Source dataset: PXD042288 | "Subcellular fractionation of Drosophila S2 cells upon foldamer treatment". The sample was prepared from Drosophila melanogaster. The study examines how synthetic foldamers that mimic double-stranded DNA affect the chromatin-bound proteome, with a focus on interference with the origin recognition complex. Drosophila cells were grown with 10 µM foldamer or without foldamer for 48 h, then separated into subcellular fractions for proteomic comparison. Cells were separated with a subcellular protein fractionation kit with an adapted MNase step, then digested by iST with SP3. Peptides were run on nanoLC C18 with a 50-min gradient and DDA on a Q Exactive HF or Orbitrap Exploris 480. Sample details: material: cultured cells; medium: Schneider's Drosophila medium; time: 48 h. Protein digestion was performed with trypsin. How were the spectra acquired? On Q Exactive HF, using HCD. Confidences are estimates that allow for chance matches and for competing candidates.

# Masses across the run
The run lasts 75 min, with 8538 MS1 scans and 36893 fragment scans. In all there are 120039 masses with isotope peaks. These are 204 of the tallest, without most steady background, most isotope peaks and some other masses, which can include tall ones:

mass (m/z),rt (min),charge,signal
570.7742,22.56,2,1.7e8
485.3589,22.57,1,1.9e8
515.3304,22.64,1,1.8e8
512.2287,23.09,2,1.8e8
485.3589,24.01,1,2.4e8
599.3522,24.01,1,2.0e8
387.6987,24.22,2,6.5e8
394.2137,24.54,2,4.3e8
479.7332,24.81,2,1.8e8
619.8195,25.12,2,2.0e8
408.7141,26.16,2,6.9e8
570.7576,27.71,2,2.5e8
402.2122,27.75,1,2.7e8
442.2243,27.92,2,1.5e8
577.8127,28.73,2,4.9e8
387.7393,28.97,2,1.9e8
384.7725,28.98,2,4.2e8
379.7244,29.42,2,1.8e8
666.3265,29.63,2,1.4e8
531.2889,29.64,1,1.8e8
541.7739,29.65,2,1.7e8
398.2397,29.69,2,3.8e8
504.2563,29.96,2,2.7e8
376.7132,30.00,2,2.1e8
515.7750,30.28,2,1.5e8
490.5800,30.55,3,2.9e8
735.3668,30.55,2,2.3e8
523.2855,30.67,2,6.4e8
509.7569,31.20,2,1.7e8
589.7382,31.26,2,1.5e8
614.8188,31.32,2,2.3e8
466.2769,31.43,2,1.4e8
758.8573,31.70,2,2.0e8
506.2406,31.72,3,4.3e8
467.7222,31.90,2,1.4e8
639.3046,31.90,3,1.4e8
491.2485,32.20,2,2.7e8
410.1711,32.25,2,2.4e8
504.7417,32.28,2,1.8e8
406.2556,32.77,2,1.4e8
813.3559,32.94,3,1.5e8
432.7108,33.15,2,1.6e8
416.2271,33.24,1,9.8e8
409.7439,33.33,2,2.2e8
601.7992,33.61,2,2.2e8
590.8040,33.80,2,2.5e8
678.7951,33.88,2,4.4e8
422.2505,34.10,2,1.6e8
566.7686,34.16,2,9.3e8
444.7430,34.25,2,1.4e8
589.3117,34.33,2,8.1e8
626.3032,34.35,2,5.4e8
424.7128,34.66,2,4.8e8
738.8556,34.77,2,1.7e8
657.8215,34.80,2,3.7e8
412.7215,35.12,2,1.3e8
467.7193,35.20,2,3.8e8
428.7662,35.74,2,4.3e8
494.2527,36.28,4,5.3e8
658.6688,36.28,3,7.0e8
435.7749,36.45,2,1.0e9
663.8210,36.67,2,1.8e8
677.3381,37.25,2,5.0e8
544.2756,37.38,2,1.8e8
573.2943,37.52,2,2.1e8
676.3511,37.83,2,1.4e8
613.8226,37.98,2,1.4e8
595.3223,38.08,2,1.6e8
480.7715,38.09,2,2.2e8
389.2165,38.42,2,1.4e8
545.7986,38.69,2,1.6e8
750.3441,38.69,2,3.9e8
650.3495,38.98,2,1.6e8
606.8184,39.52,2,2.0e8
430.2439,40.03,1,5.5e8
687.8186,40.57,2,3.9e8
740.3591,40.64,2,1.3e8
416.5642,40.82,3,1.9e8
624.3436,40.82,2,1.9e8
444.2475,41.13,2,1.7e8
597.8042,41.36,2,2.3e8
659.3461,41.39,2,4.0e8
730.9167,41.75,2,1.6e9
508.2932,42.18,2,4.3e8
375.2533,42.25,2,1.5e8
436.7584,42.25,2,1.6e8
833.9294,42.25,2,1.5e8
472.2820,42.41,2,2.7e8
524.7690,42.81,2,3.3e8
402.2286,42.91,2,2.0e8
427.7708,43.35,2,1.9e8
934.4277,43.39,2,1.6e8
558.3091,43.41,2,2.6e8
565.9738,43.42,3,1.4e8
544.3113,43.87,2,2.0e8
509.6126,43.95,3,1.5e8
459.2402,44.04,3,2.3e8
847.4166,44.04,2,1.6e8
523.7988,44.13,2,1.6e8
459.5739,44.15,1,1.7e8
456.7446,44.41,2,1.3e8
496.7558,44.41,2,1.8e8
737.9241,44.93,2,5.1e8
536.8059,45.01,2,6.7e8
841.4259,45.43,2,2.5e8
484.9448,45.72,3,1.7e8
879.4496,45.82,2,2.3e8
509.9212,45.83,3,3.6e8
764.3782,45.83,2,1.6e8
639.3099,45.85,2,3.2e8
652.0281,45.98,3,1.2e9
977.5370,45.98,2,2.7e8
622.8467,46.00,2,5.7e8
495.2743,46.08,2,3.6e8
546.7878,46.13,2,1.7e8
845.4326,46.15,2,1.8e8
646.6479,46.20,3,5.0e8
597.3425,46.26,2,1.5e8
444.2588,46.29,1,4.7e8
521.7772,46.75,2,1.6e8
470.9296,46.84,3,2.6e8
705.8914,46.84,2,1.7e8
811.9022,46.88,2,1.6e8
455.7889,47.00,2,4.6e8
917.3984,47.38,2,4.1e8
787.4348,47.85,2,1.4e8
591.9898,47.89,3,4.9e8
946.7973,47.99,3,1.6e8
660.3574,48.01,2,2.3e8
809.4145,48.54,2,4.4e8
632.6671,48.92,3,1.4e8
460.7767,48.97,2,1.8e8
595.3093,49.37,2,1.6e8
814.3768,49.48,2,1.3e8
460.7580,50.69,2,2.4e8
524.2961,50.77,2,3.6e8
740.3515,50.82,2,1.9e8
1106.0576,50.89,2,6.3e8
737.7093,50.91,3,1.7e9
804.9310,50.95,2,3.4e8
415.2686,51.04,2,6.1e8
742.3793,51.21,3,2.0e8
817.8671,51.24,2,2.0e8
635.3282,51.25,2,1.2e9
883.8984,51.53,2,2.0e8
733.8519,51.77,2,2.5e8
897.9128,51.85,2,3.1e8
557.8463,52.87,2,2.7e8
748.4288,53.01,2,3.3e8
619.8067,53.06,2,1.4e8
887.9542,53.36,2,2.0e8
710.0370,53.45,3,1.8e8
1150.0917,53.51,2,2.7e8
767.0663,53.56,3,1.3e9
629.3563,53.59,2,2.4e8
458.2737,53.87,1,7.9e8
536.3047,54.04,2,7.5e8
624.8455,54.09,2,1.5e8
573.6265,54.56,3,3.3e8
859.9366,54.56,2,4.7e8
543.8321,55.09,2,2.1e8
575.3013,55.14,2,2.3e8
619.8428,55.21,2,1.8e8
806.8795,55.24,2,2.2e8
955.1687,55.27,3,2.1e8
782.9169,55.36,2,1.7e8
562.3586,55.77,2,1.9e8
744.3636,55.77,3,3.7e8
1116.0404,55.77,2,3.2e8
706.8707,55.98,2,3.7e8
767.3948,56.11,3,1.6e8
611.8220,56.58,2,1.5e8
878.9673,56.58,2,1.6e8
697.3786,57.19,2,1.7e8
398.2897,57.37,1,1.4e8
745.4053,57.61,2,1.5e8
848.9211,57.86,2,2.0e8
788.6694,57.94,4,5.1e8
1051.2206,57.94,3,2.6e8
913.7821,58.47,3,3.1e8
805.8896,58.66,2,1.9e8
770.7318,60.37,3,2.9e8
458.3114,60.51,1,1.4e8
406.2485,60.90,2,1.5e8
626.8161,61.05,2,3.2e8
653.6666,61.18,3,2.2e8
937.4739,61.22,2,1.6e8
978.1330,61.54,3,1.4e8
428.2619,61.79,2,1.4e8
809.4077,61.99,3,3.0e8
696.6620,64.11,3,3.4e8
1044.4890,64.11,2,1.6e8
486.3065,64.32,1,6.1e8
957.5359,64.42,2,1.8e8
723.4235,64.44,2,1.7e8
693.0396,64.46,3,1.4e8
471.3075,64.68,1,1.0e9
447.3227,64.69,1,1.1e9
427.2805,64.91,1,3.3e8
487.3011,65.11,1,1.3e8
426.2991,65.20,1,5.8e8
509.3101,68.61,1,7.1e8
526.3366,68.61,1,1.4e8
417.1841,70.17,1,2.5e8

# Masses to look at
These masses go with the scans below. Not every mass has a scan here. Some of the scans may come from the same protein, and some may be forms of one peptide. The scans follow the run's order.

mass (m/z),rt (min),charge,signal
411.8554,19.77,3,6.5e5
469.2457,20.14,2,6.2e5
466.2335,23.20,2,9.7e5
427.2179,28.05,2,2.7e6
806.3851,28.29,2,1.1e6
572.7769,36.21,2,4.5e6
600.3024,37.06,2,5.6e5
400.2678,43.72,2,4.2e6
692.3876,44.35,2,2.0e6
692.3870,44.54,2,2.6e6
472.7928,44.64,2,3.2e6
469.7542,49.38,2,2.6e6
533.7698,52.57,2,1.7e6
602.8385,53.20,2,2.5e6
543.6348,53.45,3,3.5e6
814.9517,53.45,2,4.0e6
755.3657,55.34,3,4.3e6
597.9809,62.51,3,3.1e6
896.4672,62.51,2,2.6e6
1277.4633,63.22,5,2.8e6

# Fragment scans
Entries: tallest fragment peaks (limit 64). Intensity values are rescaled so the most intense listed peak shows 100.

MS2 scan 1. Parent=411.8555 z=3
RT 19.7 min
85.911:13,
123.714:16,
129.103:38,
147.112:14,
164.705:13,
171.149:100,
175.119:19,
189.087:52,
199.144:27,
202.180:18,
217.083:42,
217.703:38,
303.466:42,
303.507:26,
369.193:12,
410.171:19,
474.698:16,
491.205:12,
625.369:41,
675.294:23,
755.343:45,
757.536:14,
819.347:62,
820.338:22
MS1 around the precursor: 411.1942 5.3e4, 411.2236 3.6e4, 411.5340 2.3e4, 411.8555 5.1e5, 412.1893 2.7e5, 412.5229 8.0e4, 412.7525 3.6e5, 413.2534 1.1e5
Proposed peptide: VVSEGSSEM(ox)HR
Probability: 0.99
From: Importin subunit beta (Fs(2)Ket, O18388)
Assignments: 171.15 -> a2 | 175.12 -> y1 | 199.14 -> b2 | 410.17 -> y7++ | 474.70 -> y8++ | 675.29 -> y5 | 755.34 -> y7-CH4SO | 819.35 -> y7

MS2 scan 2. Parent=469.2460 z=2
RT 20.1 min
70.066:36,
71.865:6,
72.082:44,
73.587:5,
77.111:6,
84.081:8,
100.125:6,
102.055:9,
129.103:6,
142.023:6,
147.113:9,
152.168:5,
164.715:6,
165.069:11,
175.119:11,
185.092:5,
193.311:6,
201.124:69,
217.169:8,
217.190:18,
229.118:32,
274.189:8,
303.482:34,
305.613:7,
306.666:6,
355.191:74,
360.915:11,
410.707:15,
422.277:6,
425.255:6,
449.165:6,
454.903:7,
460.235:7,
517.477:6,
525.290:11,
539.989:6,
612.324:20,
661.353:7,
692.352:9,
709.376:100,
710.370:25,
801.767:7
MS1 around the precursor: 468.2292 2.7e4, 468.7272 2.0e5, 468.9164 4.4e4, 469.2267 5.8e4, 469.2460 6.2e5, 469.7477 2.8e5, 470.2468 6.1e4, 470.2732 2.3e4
Proposed peptide: VEPSNHVR
Probability: 0.98
From: Importin subunit beta (Fs(2)Ket, O18388)
Assignments: 70.07 -> Imm-P | 72.08 -> Imm-V | 102.06 -> Imm-E | 175.12 -> y1 | 185.09 -> int. PS | 201.12 -> a2 | 229.12 -> b2 | 274.19 -> y2 | 306.67 -> y5++ | 355.19 -> y6++ | 410.71 -> y7-H2O++ | 525.29 -> y4 | 612.32 -> y5 | 692.35 -> y6-NH3 | 709.38 -> y6

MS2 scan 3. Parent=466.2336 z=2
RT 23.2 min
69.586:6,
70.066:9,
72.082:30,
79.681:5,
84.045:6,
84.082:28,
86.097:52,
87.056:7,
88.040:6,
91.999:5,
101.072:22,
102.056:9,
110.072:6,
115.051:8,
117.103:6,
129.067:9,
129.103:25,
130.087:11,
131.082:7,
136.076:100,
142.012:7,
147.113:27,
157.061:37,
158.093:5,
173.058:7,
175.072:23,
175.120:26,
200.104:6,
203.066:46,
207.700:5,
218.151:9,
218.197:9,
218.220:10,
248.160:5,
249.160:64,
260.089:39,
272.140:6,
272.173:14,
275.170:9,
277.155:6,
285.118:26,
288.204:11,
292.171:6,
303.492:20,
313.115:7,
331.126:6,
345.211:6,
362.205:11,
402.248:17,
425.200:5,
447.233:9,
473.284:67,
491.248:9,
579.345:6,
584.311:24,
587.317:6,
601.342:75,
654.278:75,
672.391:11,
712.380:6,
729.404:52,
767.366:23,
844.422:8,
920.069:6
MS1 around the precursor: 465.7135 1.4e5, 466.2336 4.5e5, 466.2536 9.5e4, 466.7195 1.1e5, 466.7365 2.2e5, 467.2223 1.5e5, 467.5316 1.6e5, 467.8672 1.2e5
Proposed peptide: SDGAQANLR
Probability: 0.99
From: Importin subunit beta (Fs(2)Ket, O18388)
Assignments: 84.05 -> Imm-Q-NH3 | 86.10 -> Imm-L/I | 87.06 -> Imm-N | 88.04 -> Imm-D | 101.07 -> Imm-Q | 158.09 -> y1-NH3 | 175.07 -> a2 | 175.12 -> y1 | 203.07 -> b2 | 260.09 -> b3 | 288.20 -> y2 | 313.12 -> b4-H2O | 331.13 -> b4 | 402.25 -> y3 | 473.28 -> y4 | 584.31 -> y5-NH3 | 601.34 -> y5 | 712.38 -> y7-NH3 | 729.40 -> y7 | 844.42 -> y8

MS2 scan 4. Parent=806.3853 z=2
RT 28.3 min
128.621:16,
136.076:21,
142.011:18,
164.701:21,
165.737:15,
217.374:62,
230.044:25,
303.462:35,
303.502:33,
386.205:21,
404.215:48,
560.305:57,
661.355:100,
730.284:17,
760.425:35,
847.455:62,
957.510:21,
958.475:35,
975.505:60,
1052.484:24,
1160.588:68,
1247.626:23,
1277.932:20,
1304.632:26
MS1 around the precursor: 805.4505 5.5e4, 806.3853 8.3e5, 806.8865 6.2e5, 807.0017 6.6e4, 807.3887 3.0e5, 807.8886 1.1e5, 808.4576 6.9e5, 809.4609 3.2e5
Proposed peptide: YGSGSGQQSVTGVEQK
Probability: 0.99
From: GH21273p (BEST:LD29996, Q9VNA3)
Assignments: 136.08 -> Imm-Y | 386.21 -> y3-H2O | 404.22 -> y3 | 560.31 -> y5 | 661.36 -> y6 | 760.43 -> y7 | 847.46 -> y8 | 957.51 -> y9-H2O | 958.48 -> y9-NH3 | 975.51 -> y9 | 1052.48 -> b11 | 1160.59 -> y11 | 1247.63 -> y12 | 1304.63 -> y13

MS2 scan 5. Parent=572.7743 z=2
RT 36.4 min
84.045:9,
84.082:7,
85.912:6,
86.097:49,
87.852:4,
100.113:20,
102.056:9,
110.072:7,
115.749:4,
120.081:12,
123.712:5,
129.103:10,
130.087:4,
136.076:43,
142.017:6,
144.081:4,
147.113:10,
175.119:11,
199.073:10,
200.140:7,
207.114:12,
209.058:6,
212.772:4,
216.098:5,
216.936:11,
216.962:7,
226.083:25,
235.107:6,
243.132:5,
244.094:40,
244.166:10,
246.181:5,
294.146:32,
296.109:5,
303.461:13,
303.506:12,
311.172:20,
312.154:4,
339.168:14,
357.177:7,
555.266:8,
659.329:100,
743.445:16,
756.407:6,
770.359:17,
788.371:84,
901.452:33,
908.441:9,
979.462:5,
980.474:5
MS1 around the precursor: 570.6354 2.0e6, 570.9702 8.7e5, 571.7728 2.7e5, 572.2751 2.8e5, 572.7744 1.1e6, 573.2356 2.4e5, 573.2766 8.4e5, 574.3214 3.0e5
Proposed peptide: ENIESPNWR
Probability: 0.98
From: Importin subunit beta (Fs(2)Ket, O18388)
Assignments: 84.05 -> Imm-E-H2O | 86.10 -> Imm-L/I | 102.06 -> a1 | 175.12 -> y1 | 216.10 -> a2 | 226.08 -> b2-H2O | 244.09 -> b2 | 339.17 -> b3-H2O | 357.18 -> b3 | 555.27 -> y4-NH3 | 659.33 -> y5 | 770.36 -> y6-H2O | 788.37 -> y6 | 901.45 -> y7

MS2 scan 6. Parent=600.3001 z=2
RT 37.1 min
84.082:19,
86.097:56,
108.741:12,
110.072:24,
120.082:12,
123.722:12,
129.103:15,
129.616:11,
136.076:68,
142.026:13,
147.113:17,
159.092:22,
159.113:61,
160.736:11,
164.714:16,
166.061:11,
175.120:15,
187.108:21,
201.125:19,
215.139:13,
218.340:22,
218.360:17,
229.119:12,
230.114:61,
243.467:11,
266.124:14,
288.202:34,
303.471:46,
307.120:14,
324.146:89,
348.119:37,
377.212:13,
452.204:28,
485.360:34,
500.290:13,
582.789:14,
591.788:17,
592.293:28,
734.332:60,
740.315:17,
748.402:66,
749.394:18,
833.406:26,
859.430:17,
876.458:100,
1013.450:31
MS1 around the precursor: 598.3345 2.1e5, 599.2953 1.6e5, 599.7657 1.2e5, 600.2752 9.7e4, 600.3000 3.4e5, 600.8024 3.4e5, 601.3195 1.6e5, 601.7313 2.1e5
Proposed peptide: WHQFPSEIR
Probability: 0.60
From: Importin subunit beta (Fs(2)Ket, O18388), if the peptide is right
Assignments: 86.10 -> Imm-L/I | 110.07 -> Imm-H | 120.08 -> Imm-F | 159.09 -> Imm-W | 175.12 -> y1 | 288.20 -> y2 | 324.15 -> b2 | 452.20 -> b3 | 591.79 -> precursor-NH3++ | 748.40 -> y6 | 859.43 -> y7-NH3 | 876.46 -> y7

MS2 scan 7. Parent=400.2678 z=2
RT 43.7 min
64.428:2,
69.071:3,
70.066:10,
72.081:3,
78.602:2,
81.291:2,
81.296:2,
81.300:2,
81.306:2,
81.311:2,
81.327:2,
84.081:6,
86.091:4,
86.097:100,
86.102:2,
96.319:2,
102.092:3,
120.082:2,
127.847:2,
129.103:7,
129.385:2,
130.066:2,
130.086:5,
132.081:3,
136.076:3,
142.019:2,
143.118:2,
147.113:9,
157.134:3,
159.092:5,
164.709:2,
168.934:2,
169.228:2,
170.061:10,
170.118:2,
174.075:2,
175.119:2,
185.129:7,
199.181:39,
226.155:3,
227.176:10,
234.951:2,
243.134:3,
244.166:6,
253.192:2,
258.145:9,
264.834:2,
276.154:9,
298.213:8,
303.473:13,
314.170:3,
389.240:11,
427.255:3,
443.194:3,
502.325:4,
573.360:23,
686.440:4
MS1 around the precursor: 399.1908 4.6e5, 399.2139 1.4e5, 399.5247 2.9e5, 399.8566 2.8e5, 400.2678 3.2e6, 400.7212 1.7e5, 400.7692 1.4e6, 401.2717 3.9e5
Proposed peptide: LIAILEK
Probability: 0.65
Close rivals: IIALLEK 0.35
I/L variants: identical fragment masses.
From: Importin subunit beta (Fs(2)Ket, O18388)
Assignments (best match): 84.08 -> Imm-K-NH3 | 86.10 -> Imm-L/I | 129.10 -> y1-H2O | 130.09 -> y1-NH3 | 147.11 -> y1 | 157.13 -> int. IA-CO | 185.13 -> int. IA | 199.18 -> a2 | 227.18 -> b2 | 243.13 -> int. LE | 258.15 -> y2-H2O | 276.15 -> y2 | 298.21 -> b3 | 389.24 -> y3 | 427.26 -> int. AILE | 502.33 -> y4 | 573.36 -> y5 | 686.44 -> y6

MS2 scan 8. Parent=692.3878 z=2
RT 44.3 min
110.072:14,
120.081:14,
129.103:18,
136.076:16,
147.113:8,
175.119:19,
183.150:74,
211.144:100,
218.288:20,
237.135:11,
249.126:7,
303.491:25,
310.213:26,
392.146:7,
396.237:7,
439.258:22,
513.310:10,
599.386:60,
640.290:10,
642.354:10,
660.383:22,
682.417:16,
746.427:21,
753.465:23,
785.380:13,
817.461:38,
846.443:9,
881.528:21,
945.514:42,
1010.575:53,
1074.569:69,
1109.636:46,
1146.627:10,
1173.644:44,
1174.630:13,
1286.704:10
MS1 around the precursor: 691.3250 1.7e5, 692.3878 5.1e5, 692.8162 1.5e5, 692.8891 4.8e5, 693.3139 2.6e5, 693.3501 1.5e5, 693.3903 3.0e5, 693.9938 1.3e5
Proposed peptide: PLVEQAM(ox)PTLIR
Probability: 0.99
From: Importin subunit beta (Fs(2)Ket, O18388)
Assignments: 175.12 -> y1 | 183.15 -> a2 | 211.14 -> b2 | 310.21 -> b3 | 439.26 -> b4 | 599.39 -> y5 | 746.43 -> y6 | 753.47 -> y7-CH4SO | 785.38 -> b7 | 817.46 -> y7 | 945.51 -> y8 | 1074.57 -> y9 | 1109.64 -> y10-CH4SO | 1173.64 -> y10 | 1286.70 -> y11

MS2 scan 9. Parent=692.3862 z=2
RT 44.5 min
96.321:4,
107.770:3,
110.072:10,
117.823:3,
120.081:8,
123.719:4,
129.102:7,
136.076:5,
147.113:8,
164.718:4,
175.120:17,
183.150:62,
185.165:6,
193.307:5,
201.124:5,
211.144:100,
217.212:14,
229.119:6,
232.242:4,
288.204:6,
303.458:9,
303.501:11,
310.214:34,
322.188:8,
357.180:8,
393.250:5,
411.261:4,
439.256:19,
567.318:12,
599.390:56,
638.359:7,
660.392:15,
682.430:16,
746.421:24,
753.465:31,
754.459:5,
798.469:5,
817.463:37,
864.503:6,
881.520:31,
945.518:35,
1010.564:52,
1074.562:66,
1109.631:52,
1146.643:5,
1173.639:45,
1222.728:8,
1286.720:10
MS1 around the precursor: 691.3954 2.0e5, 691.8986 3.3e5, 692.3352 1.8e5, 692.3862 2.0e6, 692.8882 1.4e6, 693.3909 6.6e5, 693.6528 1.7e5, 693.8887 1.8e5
Same precursor as scan 8 and at about the same time. The peaks in common include that scan's y1, y5, y6, y7, y8, y9, y10 and y11.
Proposed peptide: PLVEQAM(ox)PTLIR
Probability: 0.99
From: Importin subunit beta (Fs(2)Ket, O18388)
Assignments: 175.12 -> y1 | 183.15 -> a2 | 201.12 -> int. VE-CO | 211.14 -> b2 | 229.12 -> int. VE | 288.20 -> y2 | 310.21 -> b3 | 357.18 -> int. VEQ | 411.26 -> a4 | 439.26 -> b4 | 567.32 -> b5 | 599.39 -> y5 | 638.36 -> b6 | 660.39 -> precursor-CH4SO++ | 682.43 -> y6-CH4SO | 746.42 -> y6 | 753.47 -> y7-CH4SO | 817.46 -> y7 | 881.52 -> y8-CH4SO | 945.52 -> y8 | 1010.56 -> y9-CH4SO | 1074.56 -> y9 | 1109.63 -> y10-CH4SO | 1173.64 -> y10 | 1222.73 -> y11-CH4SO | 1286.72 -> y11

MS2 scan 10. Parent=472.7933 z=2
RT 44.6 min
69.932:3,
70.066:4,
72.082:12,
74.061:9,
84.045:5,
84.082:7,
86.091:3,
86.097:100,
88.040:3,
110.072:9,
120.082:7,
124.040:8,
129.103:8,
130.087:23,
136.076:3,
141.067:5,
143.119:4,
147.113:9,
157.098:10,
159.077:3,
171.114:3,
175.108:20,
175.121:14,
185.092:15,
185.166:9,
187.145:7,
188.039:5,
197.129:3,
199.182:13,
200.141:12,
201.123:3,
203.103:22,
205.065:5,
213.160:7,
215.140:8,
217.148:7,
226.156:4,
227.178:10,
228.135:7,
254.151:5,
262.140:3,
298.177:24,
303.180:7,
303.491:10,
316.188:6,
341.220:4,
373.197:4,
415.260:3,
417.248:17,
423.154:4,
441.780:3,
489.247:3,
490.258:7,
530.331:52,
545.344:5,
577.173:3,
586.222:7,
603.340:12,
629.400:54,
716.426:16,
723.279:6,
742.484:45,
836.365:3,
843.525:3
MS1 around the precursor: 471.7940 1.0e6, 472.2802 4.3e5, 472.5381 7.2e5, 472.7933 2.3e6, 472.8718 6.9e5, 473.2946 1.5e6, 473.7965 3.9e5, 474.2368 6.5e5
Proposed peptide: TTLVILER
Probability: 0.99
From: Importin subunit beta (Fs(2)Ket, O18388)
Assignments: 72.08 -> Imm-V | 74.06 -> a1 | 84.05 -> Imm-E-H2O | 86.10 -> Imm-L/I | 175.11 -> a2 | 175.12 -> y1 | 185.09 -> b2-H2O | 185.17 -> int. LV-CO | 187.15 -> int. TL-CO | 197.13 -> int. TL-H2O | 199.18 -> int. IL-CO | 203.10 -> b2 | 213.16 -> int. LV | 215.14 -> int. TL | 227.18 -> int. IL | 298.18 -> b3-H2O | 316.19 -> b3 | 415.26 -> b4 | 417.25 -> y3 | 530.33 -> y4 | 629.40 -> y5 | 742.48 -> y6 | 843.53 -> y7

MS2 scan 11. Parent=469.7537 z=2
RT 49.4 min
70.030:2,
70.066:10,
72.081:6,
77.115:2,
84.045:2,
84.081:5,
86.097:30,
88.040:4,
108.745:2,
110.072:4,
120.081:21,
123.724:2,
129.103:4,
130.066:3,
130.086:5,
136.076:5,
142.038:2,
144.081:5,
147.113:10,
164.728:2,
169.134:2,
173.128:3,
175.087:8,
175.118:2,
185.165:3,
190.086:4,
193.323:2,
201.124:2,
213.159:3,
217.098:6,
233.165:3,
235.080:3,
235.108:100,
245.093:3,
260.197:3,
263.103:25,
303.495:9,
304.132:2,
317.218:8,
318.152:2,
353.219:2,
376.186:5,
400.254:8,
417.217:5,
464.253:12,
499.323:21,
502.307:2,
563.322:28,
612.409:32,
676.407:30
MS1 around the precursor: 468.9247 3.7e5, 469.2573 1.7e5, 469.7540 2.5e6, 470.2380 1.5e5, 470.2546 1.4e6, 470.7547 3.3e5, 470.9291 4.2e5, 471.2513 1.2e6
Proposed peptide: DFLVM(ox)GLK
Probability: 0.99
From: Importin subunit beta (Fs(2)Ket, O18388)
Assignments: 72.08 -> Imm-V | 84.08 -> Imm-K-NH3 | 86.10 -> Imm-L/I | 88.04 -> a1 | 120.08 -> Imm-F | 129.10 -> y1-H2O | 130.09 -> y1-NH3 | 147.11 -> y1 | 185.17 -> int. LV-CO | 213.16 -> int. LV | 235.11 -> a2 | 245.09 -> b2-H2O | 260.20 -> y2 | 263.10 -> b2 | 304.13 -> int. VM(ox)G | 317.22 -> y3 | 376.19 -> b3 | 400.25 -> y4-CH4SO | 417.22 -> int. LVM(ox)G | 464.25 -> y4 | 499.32 -> y5-CH4SO | 563.32 -> y5 | 612.41 -> y6-CH4SO | 676.41 -> y6

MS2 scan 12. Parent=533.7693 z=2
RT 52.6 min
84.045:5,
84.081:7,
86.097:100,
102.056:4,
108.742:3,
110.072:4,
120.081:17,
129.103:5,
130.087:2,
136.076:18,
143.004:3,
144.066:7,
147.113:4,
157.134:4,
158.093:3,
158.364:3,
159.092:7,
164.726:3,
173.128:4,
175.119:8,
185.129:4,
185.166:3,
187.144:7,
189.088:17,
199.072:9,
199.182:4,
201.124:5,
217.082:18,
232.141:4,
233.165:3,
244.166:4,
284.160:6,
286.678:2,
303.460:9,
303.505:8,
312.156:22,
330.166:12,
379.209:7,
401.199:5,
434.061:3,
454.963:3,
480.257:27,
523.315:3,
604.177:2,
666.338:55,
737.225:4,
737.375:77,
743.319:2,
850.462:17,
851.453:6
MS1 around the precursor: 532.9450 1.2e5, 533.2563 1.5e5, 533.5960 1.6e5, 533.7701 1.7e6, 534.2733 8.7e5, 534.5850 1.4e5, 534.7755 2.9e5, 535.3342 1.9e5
Proposed peptide: DTIAWTFGR
Probability: 0.99
From: Importin subunit beta (Fs(2)Ket, O18388)
Assignments: 86.10 -> Imm-L/I | 120.08 -> Imm-F | 157.13 -> int. IA-CO | 158.09 -> y1-NH3 | 159.09 -> Imm-W | 175.12 -> y1 | 185.13 -> int. IA | 189.09 -> a2 | 199.07 -> b2-H2O | 217.08 -> b2 | 232.14 -> y2 | 312.16 -> b3-H2O | 330.17 -> b3 | 379.21 -> y3 | 401.20 -> b4 | 480.26 -> y4 | 666.34 -> y5 | 737.38 -> y6 | 850.46 -> y7

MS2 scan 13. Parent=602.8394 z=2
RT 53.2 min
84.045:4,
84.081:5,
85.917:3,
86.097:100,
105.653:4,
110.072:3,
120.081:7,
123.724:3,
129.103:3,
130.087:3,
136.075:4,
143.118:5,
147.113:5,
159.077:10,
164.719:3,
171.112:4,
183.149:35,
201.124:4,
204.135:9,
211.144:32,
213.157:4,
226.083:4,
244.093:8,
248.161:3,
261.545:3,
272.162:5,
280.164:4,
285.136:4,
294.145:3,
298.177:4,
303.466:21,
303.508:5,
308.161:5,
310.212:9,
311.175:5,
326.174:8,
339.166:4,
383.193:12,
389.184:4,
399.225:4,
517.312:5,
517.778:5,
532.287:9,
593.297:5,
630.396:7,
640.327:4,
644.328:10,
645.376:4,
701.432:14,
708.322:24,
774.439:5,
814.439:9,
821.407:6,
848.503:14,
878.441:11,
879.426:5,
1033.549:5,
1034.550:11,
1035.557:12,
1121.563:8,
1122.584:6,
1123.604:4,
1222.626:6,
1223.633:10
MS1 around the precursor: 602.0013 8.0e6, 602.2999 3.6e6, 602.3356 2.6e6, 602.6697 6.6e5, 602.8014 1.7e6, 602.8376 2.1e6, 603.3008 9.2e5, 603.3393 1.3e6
Proposed peptide: ENIFAIQTLR
Probability: 0.99
From: FI19443p1 (lqf, Q9VS85)
Assignments: 84.05 -> Imm-E-H2O | 86.10 -> Imm-L/I | 120.08 -> Imm-F | 226.08 -> b2-H2O | 244.09 -> b2 | 339.17 -> b3-H2O | 517.31 -> y4 | 630.40 -> y5 | 701.43 -> y6 | 848.50 -> y7
Probably mixed in: TGIPIVTSPYQIHFTK/3 at m/z 601.33, with 147.11 -> y1 | 159.08 -> b2 | 248.16 -> y2 | 272.16 -> b3 | 532.29 -> y4 | 645.38 -> y5 | 1033.55 -> y8

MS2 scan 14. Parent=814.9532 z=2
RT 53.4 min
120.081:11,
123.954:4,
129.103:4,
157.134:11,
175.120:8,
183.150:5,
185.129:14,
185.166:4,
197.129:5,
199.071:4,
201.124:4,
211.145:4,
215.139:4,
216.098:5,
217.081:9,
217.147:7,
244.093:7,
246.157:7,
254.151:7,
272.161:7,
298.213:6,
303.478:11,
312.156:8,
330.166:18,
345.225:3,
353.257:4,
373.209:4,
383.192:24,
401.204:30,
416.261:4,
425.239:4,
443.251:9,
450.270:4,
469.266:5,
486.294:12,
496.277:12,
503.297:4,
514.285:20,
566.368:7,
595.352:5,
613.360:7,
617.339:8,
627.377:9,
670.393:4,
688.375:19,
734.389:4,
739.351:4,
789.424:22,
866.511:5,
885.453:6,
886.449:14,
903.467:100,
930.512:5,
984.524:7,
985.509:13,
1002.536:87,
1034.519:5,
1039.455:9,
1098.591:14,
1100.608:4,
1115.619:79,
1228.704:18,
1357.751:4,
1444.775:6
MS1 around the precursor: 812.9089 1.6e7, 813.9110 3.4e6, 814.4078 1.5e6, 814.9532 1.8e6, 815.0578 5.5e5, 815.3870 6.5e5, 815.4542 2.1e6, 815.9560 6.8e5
Proposed peptide: ALSEILVNTANSAVAR
Probability: 0.99
From: Importin subunit beta (Fs(2)Ket, O18388)
Assignments: 157.13 -> a2 | 175.12 -> y1 | 185.13 -> b2 | 199.07 -> int. SE-H2O | 201.12 -> int. LS | 216.10 -> int. NT | 217.08 -> int. SE | 246.16 -> y2 | 254.15 -> b3-H2O | 272.16 -> b3 | 312.16 -> int. LSE-H2O | 330.17 -> int. LSE | 345.23 -> y3 | 373.21 -> a4 | 383.19 -> b4-H2O | 401.20 -> b4 | 416.26 -> y4 | 443.25 -> int. LSEI | 486.29 -> a5 | 496.28 -> b5-H2O | 503.30 -> y5 | 514.29 -> b5 | 617.34 -> y6 | 627.38 -> b6 | 688.38 -> y7 | 789.42 -> y8 | 885.45 -> y9-H2O | 903.47 -> y9 | 984.52 -> y10-H2O | 985.51 -> y10-NH3 | 1002.54 -> y10 | 1098.59 -> y11-NH3 | 1115.62 -> y11 | 1228.70 -> y12 | 1357.75 -> y13 | 1444.78 -> y14

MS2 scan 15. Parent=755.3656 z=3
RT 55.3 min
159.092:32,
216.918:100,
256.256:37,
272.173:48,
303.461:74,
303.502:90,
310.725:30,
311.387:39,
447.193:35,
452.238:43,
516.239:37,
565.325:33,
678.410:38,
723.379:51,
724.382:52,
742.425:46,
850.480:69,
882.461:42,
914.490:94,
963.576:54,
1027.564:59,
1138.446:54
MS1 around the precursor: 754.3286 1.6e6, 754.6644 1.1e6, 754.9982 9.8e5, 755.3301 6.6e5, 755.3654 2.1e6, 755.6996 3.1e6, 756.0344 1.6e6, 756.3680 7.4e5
Proposed peptide: FGVM(ox)ENQSNDVLTAIIHGM(ox)R
Probability: 0.60
From: Importin subunit beta (Fs(2)Ket, O18388), if the peptide is right
Assignments: 452.24 -> y4-CH4SO | 516.24 -> y4 | 565.33 -> y5-CH4SO | 914.49 -> y8 | 963.58 -> y9-CH4SO | 1027.56 -> y9 | 1138.45 -> b10

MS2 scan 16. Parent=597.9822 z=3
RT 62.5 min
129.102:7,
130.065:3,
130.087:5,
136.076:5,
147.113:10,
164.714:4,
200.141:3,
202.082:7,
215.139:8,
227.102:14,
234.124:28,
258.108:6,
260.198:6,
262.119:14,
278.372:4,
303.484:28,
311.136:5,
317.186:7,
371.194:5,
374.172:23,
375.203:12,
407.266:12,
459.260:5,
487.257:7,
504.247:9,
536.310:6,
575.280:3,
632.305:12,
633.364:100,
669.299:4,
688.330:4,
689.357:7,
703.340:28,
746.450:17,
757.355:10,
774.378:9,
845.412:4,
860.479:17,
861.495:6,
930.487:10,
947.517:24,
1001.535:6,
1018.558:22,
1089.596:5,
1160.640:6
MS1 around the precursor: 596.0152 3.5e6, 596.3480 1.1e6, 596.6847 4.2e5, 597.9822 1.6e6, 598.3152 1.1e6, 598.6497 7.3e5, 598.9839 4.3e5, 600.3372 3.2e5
Proposed peptide: NFLEQAAASNLPEFLK
Probability: 0.99
From: Importin subunit beta (Fs(2)Ket, O18388)
Assignments: 129.10 -> y1-H2O | 130.09 -> y1-NH3 | 147.11 -> y1 | 202.08 -> int. SN | 227.10 -> int. PE | 234.12 -> a2 | 258.11 -> int. EQ | 260.20 -> y2 | 262.12 -> b2 | 317.19 -> y5++ | 371.19 -> int. LEQ | 374.17 -> int. PEF | 375.20 -> b3 | 407.27 -> y3 | 487.26 -> int. LPEF | 504.25 -> b4 | 536.31 -> y4 | 632.31 -> b5 | 633.36 -> y5 | 703.34 -> b6 | 746.45 -> y6 | 757.36 -> b7-NH3 | 774.38 -> b7 | 845.41 -> b8 | 860.48 -> y7 | 930.49 -> y8-NH3 | 947.52 -> y8 | 1001.54 -> y9-NH3 | 1018.56 -> y9 | 1089.60 -> y10 | 1160.64 -> y11

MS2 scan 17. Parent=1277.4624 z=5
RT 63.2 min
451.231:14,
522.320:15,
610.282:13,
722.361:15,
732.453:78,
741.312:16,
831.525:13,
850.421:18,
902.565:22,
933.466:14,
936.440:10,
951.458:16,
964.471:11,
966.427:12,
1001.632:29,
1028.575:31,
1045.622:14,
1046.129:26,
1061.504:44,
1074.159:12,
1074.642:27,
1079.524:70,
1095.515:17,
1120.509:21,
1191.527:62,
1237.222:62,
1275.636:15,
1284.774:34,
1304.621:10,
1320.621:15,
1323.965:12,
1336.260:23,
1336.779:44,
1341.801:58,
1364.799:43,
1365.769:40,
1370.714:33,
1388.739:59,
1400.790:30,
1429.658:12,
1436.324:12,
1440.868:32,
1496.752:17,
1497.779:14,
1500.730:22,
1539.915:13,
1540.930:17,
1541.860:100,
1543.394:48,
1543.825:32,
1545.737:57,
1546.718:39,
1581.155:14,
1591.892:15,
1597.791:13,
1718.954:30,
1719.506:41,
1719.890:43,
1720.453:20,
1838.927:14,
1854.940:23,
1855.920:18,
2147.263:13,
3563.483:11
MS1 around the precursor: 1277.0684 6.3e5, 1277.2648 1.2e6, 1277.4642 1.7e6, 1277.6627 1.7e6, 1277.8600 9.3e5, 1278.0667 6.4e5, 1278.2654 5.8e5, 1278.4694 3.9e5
Proposed peptide: no reliable match

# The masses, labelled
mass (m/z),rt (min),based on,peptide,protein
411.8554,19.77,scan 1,VVSEGSSEM(ox)HR,Fs(2)Ket
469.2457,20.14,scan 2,VEPSNHVR,Fs(2)Ket
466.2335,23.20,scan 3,SDGAQANLR,Fs(2)Ket
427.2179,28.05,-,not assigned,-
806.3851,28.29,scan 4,YGSGSGQQSVTGVEQK,GH21273p (Q9VNA3)
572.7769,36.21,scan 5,ENIESPNWR,Fs(2)Ket
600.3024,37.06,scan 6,WHQFPSEIR (uncertain),"Fs(2)Ket, if the peptide is right"
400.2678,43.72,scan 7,LIAILEK (I or L uncertain),Fs(2)Ket
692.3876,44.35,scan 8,PLVEQAM(ox)PTLIR,Fs(2)Ket
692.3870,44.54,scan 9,PLVEQAM(ox)PTLIR,Fs(2)Ket
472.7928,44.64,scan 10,TTLVILER,Fs(2)Ket
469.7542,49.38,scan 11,DFLVM(ox)GLK,Fs(2)Ket
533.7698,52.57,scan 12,DTIAWTFGR,Fs(2)Ket
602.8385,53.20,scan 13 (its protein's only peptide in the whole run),ENIFAIQTLR,lqf (rests on one peptide)
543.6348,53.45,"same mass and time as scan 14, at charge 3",ALSEILVNTANSAVAR,Fs(2)Ket
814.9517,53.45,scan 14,ALSEILVNTANSAVAR,Fs(2)Ket
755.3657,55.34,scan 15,FGVM(ox)ENQSNDVLTAIIHGM(ox)R (uncertain),"Fs(2)Ket, if the peptide is right"
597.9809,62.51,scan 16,NFLEQAAASNLPEFLK,Fs(2)Ket
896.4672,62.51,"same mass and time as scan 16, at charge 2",NFLEQAAASNLPEFLK,Fs(2)Ket
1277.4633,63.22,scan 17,not assigned,-

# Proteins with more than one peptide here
- Scans 1, 2, 3, 5, 7, 8, 9, 10, 11, 12, 14 and 16: 11 peptides of Importin subunit beta (Fs(2)Ket, O18388). These scans cover residues 9-15, 29-60, 143-153, 190-197, 379-387, 410-421, 432-440, 522-530, 555-562 and 658-665 of its 884 residues. Scans 6 and 15 may belong here too.